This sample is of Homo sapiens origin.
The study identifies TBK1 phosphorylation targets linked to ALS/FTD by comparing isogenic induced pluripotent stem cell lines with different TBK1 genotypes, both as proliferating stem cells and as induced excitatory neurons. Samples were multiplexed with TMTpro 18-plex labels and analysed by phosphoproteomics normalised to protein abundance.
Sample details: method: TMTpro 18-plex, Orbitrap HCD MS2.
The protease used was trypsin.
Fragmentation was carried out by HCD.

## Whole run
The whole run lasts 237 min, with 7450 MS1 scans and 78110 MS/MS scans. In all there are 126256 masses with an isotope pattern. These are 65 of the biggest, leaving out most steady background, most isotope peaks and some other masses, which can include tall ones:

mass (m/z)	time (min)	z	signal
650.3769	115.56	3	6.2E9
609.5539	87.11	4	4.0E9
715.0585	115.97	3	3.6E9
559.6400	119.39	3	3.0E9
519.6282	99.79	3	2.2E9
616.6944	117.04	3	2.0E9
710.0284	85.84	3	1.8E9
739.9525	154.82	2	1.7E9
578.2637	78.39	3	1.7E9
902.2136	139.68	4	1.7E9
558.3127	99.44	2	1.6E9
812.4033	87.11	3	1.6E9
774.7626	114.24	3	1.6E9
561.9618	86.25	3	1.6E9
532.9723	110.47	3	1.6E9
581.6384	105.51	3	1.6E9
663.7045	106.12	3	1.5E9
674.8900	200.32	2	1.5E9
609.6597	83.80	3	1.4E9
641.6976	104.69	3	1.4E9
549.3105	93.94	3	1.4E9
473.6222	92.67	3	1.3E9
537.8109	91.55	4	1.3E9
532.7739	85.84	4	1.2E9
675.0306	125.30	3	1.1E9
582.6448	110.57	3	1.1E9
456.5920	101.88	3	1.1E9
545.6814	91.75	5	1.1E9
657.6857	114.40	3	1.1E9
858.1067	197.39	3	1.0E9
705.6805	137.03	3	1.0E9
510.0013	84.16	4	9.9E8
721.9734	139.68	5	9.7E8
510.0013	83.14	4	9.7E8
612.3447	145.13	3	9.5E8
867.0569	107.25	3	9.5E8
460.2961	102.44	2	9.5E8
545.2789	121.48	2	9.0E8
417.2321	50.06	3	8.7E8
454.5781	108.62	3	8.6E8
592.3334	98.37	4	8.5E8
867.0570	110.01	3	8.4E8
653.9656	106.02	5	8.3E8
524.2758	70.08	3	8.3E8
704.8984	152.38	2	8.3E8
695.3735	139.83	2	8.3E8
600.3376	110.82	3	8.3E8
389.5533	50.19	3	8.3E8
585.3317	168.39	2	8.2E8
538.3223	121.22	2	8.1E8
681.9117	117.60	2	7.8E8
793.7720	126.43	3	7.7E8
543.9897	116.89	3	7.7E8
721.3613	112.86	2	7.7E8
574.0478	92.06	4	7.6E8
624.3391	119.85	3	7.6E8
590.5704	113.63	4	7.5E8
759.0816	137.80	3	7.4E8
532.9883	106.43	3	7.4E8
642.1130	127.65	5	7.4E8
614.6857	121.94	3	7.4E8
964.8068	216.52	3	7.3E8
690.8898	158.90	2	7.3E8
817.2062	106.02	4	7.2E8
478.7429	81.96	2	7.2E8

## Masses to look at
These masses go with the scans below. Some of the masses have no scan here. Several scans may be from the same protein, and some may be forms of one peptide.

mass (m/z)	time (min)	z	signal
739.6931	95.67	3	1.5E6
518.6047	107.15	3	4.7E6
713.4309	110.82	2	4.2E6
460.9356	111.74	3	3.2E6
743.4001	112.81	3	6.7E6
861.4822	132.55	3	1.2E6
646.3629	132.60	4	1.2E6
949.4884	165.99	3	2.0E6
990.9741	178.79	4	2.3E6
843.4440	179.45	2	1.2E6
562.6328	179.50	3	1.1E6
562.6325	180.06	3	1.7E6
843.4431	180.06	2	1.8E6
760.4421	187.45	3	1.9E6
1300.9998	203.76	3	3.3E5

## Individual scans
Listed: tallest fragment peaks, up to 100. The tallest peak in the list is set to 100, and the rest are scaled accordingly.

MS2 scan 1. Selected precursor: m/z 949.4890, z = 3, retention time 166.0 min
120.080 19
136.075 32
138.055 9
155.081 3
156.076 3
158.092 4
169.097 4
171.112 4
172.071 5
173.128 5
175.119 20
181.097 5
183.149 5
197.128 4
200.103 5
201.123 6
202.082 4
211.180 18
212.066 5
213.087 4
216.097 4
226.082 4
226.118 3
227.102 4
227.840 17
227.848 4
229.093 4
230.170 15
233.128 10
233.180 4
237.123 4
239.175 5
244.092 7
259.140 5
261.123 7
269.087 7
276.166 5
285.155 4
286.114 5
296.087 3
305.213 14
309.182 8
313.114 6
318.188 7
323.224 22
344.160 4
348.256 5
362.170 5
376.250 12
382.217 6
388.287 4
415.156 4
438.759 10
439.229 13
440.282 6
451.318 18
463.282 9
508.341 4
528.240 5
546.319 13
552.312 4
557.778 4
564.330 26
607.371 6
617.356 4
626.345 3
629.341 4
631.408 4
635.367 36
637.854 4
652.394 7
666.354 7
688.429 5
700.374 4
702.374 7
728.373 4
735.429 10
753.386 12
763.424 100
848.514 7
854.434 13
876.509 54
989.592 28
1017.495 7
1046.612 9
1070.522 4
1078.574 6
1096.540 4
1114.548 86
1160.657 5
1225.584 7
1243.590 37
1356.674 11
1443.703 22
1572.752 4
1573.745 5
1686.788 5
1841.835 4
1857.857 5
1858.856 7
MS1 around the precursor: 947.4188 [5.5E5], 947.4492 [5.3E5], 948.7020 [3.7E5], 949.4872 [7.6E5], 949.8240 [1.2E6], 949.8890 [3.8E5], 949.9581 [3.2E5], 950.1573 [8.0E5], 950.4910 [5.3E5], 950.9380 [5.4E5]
First choice: [TMTpro]-ASTAQILGNNESIEPYTSNIYTR (confident)
Fragment ions:
imm Y 136.075
y1-NH3 158.092
internal LG 171.112
internal GN 172.071
internal SI-CO 173.128
y1 175.119
internal AQ 200.103
internal SI 201.123
internal SN 202.082
internal NE-CO 216.097
internal NE-H2O 226.082
internal EP 227.102
internal NN 229.093
internal PY-CO 233.128
internal NE 244.092
y2-NH3 259.140
internal PY 261.123
y2 276.166
internal LGN 285.155
internal GNN 286.114
tag ion 305.213
internal PYT-H2O 344.160
a1 348.256
internal PYT 362.170
b1 376.250
internal GNNE 415.156
y3 439.229
b2 463.282
b3-H2O 546.319
y4 552.312
y9++ 557.778
b3 564.330
a4 607.371
b4-H2O 617.356
b4 635.367
y5 666.354
a5 735.429
y6 753.386
b5 763.424
a6 848.514
y7 854.434
b6 876.509
b7 989.592
y8 1017.495
b8 1046.612
y9-H2O 1096.540
y9 1114.548
b9 1160.657
y10-H2O 1225.584
y10 1243.590
y11 1356.674
y12 1443.703
y13 1572.752
y13 isotope 1573.745
y14 1686.788
y16 1857.857
y16 isotope 1858.856

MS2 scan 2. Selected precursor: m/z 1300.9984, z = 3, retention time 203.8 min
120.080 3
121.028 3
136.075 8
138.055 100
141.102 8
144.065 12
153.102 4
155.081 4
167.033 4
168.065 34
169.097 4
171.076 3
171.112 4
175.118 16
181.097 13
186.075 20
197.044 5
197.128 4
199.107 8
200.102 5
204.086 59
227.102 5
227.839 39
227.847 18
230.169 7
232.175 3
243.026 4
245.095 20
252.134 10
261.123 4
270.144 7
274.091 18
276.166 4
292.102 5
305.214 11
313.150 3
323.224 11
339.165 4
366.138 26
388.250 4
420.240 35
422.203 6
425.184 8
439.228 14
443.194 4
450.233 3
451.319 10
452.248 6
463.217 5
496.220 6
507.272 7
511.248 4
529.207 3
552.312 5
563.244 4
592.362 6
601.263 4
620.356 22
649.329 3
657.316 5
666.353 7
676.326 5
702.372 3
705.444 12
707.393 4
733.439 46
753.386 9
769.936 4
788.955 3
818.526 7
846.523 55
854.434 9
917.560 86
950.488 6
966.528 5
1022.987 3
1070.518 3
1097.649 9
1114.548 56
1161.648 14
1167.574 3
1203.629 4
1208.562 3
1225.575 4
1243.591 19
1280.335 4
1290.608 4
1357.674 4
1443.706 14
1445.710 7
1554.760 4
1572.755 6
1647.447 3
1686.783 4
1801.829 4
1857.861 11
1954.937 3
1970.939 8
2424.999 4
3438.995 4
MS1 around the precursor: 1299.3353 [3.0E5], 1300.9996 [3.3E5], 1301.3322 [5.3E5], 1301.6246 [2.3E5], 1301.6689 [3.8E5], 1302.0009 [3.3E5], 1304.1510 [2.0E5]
Against scan 1, this peptide measures about 1054.53 Da heavier. Shared peaks include scan 1's y6, y7, y9, y10, y12, y13, y14 and y16.
First choice: [TMTpro]-N[Deamidated]SLLIAPM[Oxidation]PTASTAQILGNNESIEPYTSNIYTR (confident)
Fragment ions:
imm Y 136.075
internal AP-CO 141.102
internal AP 169.097
internal LG 171.112
y1 175.118
internal PT-H2O 181.097
internal PT 199.107
internal AQ 200.102
internal EP 227.102
internal PM[Oxidation] 245.095
internal PTA-H2O 252.134
internal PY 261.123
internal PTA 270.144
y2 276.166
tag ion 305.214
b1 420.240
y3-NH3 422.203
y3 439.228
internal PM[Oxidation]PT 443.194
b2 507.272
y4 552.312
internal PYTSN 563.244
a3 592.362
internal PM[Oxidation]PTAS 601.263
b3 620.356
y5-NH3 649.329
y5 666.353
internal PYTSNI 676.326
a4 705.444
b4 733.439
y6 753.386
a5 818.526
b5 846.523
y7 854.434
b6 917.560
b8-CH4SO 1097.649
y9 1114.548
b8 1161.648
y10-H2O 1225.575
y10 1243.591
y12 1443.706
y13 1572.755
y14 1686.783
y16 1857.861
y17 1970.939

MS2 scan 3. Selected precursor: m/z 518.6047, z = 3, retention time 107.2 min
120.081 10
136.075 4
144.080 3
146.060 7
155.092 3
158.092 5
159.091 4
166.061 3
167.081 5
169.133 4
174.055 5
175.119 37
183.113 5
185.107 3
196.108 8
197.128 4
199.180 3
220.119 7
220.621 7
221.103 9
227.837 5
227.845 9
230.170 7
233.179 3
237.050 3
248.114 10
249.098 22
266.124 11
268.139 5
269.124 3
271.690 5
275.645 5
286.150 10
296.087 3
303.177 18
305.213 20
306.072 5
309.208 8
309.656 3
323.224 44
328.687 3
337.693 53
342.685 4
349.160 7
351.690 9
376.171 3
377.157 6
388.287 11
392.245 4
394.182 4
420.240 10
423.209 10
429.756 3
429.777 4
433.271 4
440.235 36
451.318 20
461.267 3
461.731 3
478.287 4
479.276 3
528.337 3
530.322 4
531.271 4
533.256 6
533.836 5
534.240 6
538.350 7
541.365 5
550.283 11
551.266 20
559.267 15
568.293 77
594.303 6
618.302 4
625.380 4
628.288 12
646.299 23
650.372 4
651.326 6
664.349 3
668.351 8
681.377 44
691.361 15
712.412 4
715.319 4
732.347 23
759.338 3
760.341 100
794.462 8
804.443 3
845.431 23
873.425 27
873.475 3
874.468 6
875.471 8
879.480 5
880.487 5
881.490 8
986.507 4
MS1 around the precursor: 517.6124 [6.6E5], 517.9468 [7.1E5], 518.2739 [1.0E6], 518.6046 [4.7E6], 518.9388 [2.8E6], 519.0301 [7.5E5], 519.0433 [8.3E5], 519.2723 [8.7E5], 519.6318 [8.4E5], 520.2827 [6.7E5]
First choice: [TMTpro]-QSS[Phospho]ALIQHQR with an M+2 precursor (unlikely) or [TMTpro]-QS[Phospho]SALIQHQR with an M+2 precursor (unlikely) or [TMTpro]-QS[Phospho]SALLQHQR with an M+2 precursor (unlikely)
Fragment ions under the best match:
y1-NH3 158.092
y1 175.119
y3++ 220.621
y2-NH3 286.150
y2 303.177
tag ion 305.213
internal QHQ 394.182
y3-NH3 423.209
b1 433.271
y3 440.235
y4-H2O 550.283
y4-NH3 551.266
y4 568.293
y5-NH3 664.349
y5 681.377
y6 794.462

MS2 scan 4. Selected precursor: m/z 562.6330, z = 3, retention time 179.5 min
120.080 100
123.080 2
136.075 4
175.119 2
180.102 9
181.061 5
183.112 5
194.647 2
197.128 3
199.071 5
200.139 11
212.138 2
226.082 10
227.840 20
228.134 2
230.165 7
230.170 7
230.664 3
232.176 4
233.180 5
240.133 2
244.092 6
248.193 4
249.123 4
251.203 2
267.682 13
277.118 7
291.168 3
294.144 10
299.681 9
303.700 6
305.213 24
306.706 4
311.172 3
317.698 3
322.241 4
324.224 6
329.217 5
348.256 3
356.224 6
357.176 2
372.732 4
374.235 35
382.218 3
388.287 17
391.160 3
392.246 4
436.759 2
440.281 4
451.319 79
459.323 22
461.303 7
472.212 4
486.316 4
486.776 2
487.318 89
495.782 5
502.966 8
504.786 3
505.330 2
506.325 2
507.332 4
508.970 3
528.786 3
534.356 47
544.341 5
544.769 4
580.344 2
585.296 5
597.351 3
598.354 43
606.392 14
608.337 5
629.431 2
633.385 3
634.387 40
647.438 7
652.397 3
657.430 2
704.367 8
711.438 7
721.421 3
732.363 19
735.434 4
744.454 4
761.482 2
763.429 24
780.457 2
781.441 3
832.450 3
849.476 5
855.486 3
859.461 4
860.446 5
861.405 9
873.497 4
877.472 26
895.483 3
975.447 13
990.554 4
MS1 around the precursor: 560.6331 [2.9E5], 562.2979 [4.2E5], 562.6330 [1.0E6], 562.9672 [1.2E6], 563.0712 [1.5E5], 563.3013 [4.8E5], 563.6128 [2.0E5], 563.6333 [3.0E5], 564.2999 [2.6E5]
First choice: [TMTpro]-S[Phospho]IFENLM[Oxidation]K[TMTpro] (confident)
Fragment ions:
imm F 120.080
internal NL-CO 200.139
internal EN-H2O 226.082
internal NL 228.134
internal EN 244.092
internal FE-CO 249.123
y2-CH4SO++ 267.682
internal FE 277.118
y2-NH3++ 291.168
y2++ 299.681
tag ion 305.213
y3-CH4SO++ 324.224
y3++ 356.224
internal ENL 357.176
internal FEN 391.160
y1 451.319
b1 472.212
b2-H3PO4 487.318
y2-CH4SO 534.356
y2-H2O 580.344
b2 585.296
y2 598.354
b3-H3PO4 634.387
y3-CH4SO 647.438
a3 704.367
y3 711.438
b3 732.363
y4-CH4SO 761.482
b4-H3PO4 763.429
b4 861.405
b5-H3PO4 877.472
b5 975.447
b6-H3PO4 990.554

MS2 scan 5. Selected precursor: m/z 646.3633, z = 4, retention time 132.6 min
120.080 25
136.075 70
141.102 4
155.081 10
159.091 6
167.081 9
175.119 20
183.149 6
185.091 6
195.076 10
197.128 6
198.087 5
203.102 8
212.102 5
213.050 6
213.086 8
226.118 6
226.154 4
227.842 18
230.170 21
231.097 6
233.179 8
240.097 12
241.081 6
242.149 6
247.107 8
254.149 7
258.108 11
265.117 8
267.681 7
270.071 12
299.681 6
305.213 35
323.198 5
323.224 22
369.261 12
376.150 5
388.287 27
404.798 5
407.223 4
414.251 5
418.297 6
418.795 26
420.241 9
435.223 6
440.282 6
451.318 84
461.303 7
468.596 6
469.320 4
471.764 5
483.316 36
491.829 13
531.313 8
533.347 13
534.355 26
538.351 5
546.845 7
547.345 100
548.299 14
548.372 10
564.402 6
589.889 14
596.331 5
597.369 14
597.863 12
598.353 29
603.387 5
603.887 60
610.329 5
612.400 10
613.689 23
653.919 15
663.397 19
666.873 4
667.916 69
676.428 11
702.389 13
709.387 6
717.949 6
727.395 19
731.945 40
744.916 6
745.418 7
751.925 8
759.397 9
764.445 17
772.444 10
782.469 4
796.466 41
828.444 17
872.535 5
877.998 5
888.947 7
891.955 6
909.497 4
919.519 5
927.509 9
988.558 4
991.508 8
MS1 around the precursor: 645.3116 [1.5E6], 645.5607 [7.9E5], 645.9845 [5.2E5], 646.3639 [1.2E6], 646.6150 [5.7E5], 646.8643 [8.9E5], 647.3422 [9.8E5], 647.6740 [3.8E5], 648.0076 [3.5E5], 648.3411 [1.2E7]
First choice: [TMTpro]-K[TMTpro]VEQLQQEYTEM[Oxidation]K[TMTpro] (confident)
Fragment ions:
imm Y 136.075
internal TE-CO 203.102
internal TE-H2O 213.086
internal TE 231.097
internal EQ-H2O 240.097
internal QL 242.149
internal YT-H2O 247.107
internal EQ 258.108
internal YT 265.117
y2-CH4SO++ 267.681
y2++ 299.681
tag ion 305.213
b1++ 369.261
b2++ 418.795
y1 451.318
b3++ 483.316
y2-CH4SO 534.355
b4++ 547.345
y2 598.353
b5++ 603.887
y3-CH4SO 663.397
b6++ 667.916
y3-H2O 709.387
y3 727.395
b7++ 731.945
y4-CH4SO 764.445
b8++ 796.466
y4 828.444
b9++ 877.998
b10-H2O++ 919.519
y5-CH4SO 927.509
y5 991.508

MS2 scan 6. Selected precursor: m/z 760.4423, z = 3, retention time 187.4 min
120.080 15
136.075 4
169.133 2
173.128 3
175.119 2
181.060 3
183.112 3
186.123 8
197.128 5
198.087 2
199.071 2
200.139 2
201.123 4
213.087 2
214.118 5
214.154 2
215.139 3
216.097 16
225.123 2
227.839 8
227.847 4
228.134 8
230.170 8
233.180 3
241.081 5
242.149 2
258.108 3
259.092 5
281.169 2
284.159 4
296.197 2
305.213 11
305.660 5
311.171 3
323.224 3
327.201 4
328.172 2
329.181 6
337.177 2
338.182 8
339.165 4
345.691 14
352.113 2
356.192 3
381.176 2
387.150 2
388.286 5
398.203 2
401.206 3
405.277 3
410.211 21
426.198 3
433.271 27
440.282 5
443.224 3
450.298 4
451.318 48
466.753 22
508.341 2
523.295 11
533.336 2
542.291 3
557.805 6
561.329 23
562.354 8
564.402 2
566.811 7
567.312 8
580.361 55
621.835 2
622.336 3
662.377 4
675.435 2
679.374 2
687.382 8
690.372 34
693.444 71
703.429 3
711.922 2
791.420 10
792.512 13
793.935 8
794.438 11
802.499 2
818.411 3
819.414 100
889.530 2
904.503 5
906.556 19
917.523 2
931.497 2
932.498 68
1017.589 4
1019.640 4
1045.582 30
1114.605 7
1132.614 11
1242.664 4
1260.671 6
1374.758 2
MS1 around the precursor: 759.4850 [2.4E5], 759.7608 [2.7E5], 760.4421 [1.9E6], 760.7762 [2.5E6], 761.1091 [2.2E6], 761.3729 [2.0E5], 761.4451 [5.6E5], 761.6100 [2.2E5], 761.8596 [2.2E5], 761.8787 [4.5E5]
First choice: [TMTpro]-QQEELLSQLNVLEK[TMTpro] (confident)
Fragment ions:
internal LS-CO 173.128
internal LS-H2O 183.112
internal NV-CO 186.123
internal SQ-H2O 198.087
internal LN-CO 200.139
internal LS 201.123
internal NV 214.118
internal QL-CO 214.154
internal SQ 216.097
internal LN 228.134
internal EE-H2O 241.081
internal QL 242.149
internal QE 258.108
internal EE 259.092
tag ion 305.213
internal LSQ-H2O 311.171
internal LNV 327.201
internal LSQ 329.181
internal QLN 356.192
internal QEE 387.150
a1 405.277
b1 433.271
internal SQLN 443.224
y1 451.318
a2 533.336
b2 561.329
y2-H2O 562.354
y2 580.361
a3 662.377
y3-H2O 675.435
b3 690.372
y3 693.444
a4 791.420
y4 792.512
b4 819.414
y5-NH3 889.530
a5 904.503
y5 906.556
b5 932.498
a6 1017.589
y6 1019.640
b6 1045.582
b7-H2O 1114.605
b7 1132.614
b8-H2O 1242.664
b8 1260.671

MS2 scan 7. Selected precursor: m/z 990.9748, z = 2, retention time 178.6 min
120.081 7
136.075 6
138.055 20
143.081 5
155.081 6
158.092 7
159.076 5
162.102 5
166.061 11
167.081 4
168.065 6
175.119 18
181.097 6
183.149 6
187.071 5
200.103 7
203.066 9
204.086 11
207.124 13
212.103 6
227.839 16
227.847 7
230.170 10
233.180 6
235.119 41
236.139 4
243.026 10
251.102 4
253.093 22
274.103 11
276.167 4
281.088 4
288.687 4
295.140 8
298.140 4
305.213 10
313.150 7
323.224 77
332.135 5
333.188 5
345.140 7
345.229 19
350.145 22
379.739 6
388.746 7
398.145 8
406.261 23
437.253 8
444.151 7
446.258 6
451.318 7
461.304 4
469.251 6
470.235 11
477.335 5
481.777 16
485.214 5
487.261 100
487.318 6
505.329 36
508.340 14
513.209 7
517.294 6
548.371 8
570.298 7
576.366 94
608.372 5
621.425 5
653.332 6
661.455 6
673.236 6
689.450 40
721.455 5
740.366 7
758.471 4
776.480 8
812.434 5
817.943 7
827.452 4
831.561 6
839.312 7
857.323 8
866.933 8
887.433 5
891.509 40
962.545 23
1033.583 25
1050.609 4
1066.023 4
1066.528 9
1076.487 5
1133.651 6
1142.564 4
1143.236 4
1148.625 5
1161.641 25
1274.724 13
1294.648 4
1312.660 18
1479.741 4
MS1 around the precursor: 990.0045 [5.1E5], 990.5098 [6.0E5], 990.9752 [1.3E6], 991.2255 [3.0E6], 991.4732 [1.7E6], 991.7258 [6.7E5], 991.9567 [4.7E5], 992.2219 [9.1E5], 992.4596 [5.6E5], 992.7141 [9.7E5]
First choice: no reliable match

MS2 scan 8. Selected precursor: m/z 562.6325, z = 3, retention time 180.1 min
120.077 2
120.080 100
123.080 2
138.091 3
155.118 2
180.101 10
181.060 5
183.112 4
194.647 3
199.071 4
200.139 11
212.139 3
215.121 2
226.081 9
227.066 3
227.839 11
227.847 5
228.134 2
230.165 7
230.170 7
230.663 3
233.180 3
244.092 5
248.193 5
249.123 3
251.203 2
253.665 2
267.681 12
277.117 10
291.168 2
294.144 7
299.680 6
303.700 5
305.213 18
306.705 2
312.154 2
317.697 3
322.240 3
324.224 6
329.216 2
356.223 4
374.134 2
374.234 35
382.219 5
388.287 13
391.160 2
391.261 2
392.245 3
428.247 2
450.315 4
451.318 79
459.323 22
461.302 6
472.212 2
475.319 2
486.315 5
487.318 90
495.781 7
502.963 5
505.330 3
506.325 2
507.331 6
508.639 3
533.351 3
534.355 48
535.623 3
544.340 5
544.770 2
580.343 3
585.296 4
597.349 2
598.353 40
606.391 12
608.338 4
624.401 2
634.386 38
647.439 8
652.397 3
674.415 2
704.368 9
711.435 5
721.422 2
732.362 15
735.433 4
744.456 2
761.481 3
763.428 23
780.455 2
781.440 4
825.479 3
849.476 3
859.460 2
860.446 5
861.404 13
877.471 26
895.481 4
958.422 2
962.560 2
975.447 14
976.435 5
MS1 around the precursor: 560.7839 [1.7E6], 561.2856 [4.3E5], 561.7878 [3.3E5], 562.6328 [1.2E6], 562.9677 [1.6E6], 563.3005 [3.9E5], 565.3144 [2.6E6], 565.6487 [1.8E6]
Same precursor as scan 4. The peaks in common include that scan's b3, b4, b5, y1, y2, y2++, y3 and y3++.
First choice: [TMTpro]-S[Phospho]IFENLM[Oxidation]K[TMTpro] (confident)
Fragment ions:
imm F 120.080
internal NL-CO 200.139
internal EN-H2O 226.081
internal NL 228.134
internal EN 244.092
internal FE-CO 249.123
y2-CH4SO++ 267.681
internal FE 277.117
y2-NH3++ 291.168
y2++ 299.680
tag ion 305.213
y3-CH4SO++ 324.224
y3++ 356.223
internal FEN 391.160
y1 451.318
b1 472.212
b2-H3PO4 487.318
y2-CH4SO 534.355
y2-H2O 580.343
b2 585.296
y2 598.353
b3-H3PO4 634.386
y3-CH4SO 647.439
a3 704.368
y3 711.435
b3 732.362
y4-CH4SO 761.481
b4-H3PO4 763.428
y4 825.479
b4 861.404
b5-H3PO4 877.471
b5-NH3 958.422
b5 975.447

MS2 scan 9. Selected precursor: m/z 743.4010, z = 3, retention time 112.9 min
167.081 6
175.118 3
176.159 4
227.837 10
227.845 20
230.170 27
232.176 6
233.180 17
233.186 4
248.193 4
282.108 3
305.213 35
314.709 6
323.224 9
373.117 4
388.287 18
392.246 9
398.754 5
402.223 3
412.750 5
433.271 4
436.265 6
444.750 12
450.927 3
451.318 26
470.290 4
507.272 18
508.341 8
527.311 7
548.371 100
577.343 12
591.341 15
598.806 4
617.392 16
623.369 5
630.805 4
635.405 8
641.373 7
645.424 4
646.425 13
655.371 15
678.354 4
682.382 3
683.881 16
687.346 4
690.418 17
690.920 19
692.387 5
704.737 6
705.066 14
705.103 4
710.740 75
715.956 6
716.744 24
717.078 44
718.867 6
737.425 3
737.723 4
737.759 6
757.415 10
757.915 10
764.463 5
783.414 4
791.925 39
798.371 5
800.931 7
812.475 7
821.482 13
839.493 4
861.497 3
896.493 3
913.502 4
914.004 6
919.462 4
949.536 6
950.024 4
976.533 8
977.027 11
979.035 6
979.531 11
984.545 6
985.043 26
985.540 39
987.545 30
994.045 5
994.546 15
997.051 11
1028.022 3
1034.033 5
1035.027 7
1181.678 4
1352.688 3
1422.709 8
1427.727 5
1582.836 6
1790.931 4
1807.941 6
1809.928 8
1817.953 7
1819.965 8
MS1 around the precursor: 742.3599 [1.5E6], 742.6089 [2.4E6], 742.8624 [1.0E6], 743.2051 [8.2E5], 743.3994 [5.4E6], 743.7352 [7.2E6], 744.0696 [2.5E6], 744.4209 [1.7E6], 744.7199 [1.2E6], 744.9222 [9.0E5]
First choice: [TMTpro]-SDK[TMTpro]NQQGFS[Phospho]PK[TMTpro] (confident)
Fragment ions:
tag ion 305.213
b1 392.246
y1 451.318
b3++ 470.290
b2 507.272
b4++ 527.311
y2 548.371
b5++ 591.341
y3-H3PO4 617.392
b6++ 655.371
b7++ 683.881
precursor-H3PO4+++ 710.740
precursor-NH3+++ 737.723
b8++ 757.415
b8++ isotope 757.915
y4-H3PO4 764.463
b9-H3PO4++ 791.925
y9-H3PO4++ 812.475
y5-H3PO4 821.482
y5 919.462
y6-H3PO4 949.536
b5 1181.678
b9-H3PO4 1582.836

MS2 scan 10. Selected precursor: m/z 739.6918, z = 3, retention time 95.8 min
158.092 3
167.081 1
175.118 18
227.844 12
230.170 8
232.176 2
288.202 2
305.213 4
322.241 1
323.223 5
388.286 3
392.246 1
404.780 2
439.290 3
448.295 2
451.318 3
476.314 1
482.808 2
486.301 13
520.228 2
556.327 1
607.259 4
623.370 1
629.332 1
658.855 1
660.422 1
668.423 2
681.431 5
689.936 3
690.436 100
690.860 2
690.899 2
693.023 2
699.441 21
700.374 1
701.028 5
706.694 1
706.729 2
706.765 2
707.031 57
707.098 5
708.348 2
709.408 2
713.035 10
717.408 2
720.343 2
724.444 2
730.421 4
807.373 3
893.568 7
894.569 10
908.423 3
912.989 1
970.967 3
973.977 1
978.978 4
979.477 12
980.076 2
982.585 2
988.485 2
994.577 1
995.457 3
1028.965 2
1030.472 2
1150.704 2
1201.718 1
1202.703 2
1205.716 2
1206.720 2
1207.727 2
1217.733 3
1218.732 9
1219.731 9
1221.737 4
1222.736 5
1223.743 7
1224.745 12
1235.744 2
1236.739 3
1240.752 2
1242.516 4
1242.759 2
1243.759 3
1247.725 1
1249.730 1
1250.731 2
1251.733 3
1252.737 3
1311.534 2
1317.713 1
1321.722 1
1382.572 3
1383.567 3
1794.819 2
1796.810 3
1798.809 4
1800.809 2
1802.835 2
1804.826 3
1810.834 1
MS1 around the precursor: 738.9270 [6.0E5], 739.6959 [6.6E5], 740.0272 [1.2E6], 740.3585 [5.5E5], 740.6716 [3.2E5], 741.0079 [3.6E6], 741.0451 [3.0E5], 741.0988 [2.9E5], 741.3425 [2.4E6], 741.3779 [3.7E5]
First choice: [TMTpro]-K[TMTpro]AS[Phospho]SC[Carbamidomethyl]STSLSGC[Carbamidomethyl]QR (probable) or [TMTpro]-K[TMTpro]ASS[Phospho]C[Carbamidomethyl]STSLSGC[Carbamidomethyl]QR (unlikely)
Too few site-determining ions to place the modification firmly.
Fragment ions under the best match:
y1-NH3 158.092
y1 175.118
tag ion 305.213
b2++ 404.780
b3-H3PO4++ 439.290
b4-H3PO4++ 482.808
y4 520.228
y5 607.259
b8-H3PO4++ 700.374
precursor-H3PO4+++ 707.031
y6 720.343
y7 807.373
y8 908.423
y9 995.457
y11 1242.516
y12-H3PO4 1311.534
y13-H3PO4 1382.572
y13-H3PO4 isotope 1383.567

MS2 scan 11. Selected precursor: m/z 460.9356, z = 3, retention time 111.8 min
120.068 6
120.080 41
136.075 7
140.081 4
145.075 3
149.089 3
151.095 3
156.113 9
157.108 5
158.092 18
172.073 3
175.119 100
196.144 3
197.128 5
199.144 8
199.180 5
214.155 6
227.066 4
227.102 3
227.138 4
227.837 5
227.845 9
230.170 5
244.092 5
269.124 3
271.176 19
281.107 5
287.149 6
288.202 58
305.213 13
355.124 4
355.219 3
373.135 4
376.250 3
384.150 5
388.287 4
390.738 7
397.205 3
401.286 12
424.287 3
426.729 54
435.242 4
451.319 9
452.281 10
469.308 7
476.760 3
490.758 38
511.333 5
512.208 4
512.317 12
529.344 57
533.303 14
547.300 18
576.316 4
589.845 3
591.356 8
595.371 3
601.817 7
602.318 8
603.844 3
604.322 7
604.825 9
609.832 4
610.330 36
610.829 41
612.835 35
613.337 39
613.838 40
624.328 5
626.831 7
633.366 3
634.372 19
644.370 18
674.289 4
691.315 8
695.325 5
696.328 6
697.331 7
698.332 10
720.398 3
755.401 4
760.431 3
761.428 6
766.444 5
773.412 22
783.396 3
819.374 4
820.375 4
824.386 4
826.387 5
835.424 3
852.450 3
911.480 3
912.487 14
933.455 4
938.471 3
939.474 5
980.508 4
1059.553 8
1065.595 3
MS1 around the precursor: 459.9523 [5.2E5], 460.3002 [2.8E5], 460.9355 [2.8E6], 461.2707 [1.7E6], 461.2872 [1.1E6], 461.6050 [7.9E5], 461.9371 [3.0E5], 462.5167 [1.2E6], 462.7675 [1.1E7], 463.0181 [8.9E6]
First choice: [TMTpro]-FREDQIIR (confident)
Fragment ions:
imm F 120.080
y1-H2O 157.108
y1-NH3 158.092
y1 175.119
internal DQ 244.092
y2-NH3 271.176
y2 288.202
tag ion 305.213
internal EDQ-H2O 355.124
internal EDQ 373.135
y3 401.286
a1 424.287
b4++ 426.729
b1 452.281
b5++ 490.758
y4-H2O 511.333
y4-NH3 512.317
y4 529.344
b6++ 547.300
b2-NH3 591.356
b7++ 603.844
y5 644.370
b3-NH3 720.398
y6-H2O 755.401
y6 773.412
b4-NH3 835.424
b4 852.450
y7-NH3 912.487
b5 980.508

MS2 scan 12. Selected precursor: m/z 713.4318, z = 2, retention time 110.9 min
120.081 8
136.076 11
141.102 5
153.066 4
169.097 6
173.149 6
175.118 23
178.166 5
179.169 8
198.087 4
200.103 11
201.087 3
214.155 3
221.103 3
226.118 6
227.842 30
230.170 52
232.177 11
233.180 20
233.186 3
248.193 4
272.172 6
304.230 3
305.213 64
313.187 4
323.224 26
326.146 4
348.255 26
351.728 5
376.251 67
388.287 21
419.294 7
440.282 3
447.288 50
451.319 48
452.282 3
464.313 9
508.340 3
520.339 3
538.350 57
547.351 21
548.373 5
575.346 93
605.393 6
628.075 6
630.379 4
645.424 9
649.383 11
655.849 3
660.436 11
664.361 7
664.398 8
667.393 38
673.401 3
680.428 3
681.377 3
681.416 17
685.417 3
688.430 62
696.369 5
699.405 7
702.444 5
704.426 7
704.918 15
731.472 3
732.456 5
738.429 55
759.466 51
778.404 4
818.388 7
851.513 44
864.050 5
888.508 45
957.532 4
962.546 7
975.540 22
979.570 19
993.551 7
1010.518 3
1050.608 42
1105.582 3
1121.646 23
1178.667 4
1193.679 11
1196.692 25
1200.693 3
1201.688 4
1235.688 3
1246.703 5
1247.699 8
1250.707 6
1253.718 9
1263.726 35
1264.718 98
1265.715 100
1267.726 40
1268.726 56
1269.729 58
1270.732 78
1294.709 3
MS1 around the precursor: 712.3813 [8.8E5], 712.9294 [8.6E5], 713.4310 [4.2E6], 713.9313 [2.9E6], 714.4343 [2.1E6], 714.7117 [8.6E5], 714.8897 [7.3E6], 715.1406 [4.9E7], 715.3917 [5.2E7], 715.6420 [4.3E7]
First choice: [TMTpro]-AAQLAESK[TMTpro] (confident)
Fragment ions:
internal AQ 200.103
internal AE 201.087
tag ion 305.213
internal AQL 313.187
a1 348.255
b1 376.251
a2 419.294
b2 447.288
y1 451.319
y2-H2O 520.339
y2 538.350
a3 547.351
b3 575.346
y3-H2O 649.383
a4 660.436
y3 667.393
b4 688.430
precursor-H2O++ 704.426
precursor-NH3++ 704.918
a5 731.472
y4 738.429
b5 759.466
y5 851.513
b6 888.508
b7-H2O 957.532
y6-NH3 962.546
b7 975.540
y6 979.570
y7 1050.608

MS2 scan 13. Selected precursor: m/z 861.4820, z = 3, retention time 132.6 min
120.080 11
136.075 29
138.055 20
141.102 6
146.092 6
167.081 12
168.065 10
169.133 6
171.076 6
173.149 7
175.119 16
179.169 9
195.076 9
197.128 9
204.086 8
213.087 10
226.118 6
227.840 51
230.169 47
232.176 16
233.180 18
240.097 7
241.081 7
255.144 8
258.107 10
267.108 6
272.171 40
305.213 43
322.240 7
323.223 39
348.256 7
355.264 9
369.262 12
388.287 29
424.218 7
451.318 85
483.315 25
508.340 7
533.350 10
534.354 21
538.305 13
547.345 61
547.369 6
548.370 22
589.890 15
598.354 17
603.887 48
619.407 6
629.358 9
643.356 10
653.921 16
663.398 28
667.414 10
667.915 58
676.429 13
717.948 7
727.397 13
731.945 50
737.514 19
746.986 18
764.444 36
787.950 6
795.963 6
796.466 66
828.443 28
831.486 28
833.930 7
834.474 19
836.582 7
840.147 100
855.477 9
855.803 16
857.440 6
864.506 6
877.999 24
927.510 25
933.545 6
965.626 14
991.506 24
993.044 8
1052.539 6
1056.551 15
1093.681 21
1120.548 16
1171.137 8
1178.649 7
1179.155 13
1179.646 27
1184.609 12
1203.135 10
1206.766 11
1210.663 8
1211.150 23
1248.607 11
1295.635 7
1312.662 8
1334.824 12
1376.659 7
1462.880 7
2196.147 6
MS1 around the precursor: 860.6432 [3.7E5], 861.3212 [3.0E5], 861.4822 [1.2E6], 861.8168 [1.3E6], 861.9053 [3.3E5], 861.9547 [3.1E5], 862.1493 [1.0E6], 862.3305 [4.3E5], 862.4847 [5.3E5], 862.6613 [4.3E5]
Same neutral mass as scan 5, at another charge and at about the same time. Shared peaks include scan 5's b7++, b8++, b9++, y1, y2, y3, y4 and y5.
First choice: [TMTpro]-K[TMTpro]VEQLQQEYTEM[Oxidation]K[TMTpro] (confident)
Fragment ions:
imm Y 136.075
tag ion 305.213
b1++ 369.262
y1 451.318
b3++ 483.315
y2-CH4SO 534.354
b4++ 547.345
y2 598.354
b5++ 603.887
y3-CH4SO 663.398
b6++ 667.915
y3 727.397
b7++ 731.945
b1 737.514
y4-CH4SO 764.444
b8-NH3++ 787.950
b8++ 796.466
y4 828.443
b2 836.582
precursor-CH4SO+++ 840.147
precursor-H2O+++ 855.477
precursor-NH3+++ 855.803
b9++ 877.999
y5-CH4SO 927.510
b3 965.626
y5 991.506
b11++ 993.044
y6-CH4SO 1056.551
b4 1093.681
y6 1120.548
y7-CH4SO 1184.609
b5 1206.766
y7 1248.607
y8-CH4SO 1312.662
b6 1334.824
y8 1376.659
b7 1462.880

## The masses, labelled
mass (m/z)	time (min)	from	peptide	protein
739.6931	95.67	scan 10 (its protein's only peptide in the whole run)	[TMTpro]-K[TMTpro]AS[Phospho]SC[Carbamidomethyl]STSLSGC[Carbamidomethyl]QR (site uncertain)	ZNF354A (rests on one peptide)
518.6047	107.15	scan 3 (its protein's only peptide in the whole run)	[TMTpro]-QSS[Phospho]ALIQHQR with an M+2 precursor (site uncertain)	ZNF354A (or a close relative) (rests on one peptide)
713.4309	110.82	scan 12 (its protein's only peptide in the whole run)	[TMTpro]-AAQLAESK[TMTpro]	WAPL (rests on one peptide)
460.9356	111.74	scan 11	[TMTpro]-FREDQIIR	KIF15
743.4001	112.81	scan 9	[TMTpro]-SDK[TMTpro]NQQGFS[Phospho]PK[TMTpro]	KIF15
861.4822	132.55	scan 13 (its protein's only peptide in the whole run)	[TMTpro]-K[TMTpro]VEQLQQEYTEM[Oxidation]K[TMTpro]	TRIM25 (rests on one peptide)
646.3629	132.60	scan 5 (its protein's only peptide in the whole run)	[TMTpro]-K[TMTpro]VEQLQQEYTEM[Oxidation]K[TMTpro]	TRIM25 (rests on one peptide)
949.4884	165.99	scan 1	[TMTpro]-ASTAQILGNNESIEPYTSNIYTR	RRM1
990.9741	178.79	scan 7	not assigned	-
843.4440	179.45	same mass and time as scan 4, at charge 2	[TMTpro]-S[Phospho]IFENLM[Oxidation]K[TMTpro]	MTMR2
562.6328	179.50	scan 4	[TMTpro]-S[Phospho]IFENLM[Oxidation]K[TMTpro]	MTMR2
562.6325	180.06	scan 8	[TMTpro]-S[Phospho]IFENLM[Oxidation]K[TMTpro]	MTMR2
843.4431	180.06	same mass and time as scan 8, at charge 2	[TMTpro]-S[Phospho]IFENLM[Oxidation]K[TMTpro]	MTMR2
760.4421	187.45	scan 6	[TMTpro]-QQEELLSQLNVLEK[TMTpro]	KIF15
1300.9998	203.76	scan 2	[TMTpro]-N[Deamidated]SLLIAPM[Oxidation]PTASTAQILGNNESIEPYTSNIYTR	RRM1

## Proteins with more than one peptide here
- Scans 1 and 2: 2 peptides of Ribonucleoside-diphosphate reductase large subunit (RRM1, P23921). These scans cover residues 595-627 of its 792 residues.
- Scans 3 and 10: 2 peptides of Zinc finger protein 354A (ZNF354A, O60765). These scans cover residues 333-346 and 477-486 of its 605 residues. 1 of the peptides could also come from a close relative.
- Scans 6, 9 and 11: 3 peptides of Kinesin-like protein KIF15 (KIF15, Q9NS87). These scans cover residues 462-469, 560-570 and 771-784 of its 1388 residues.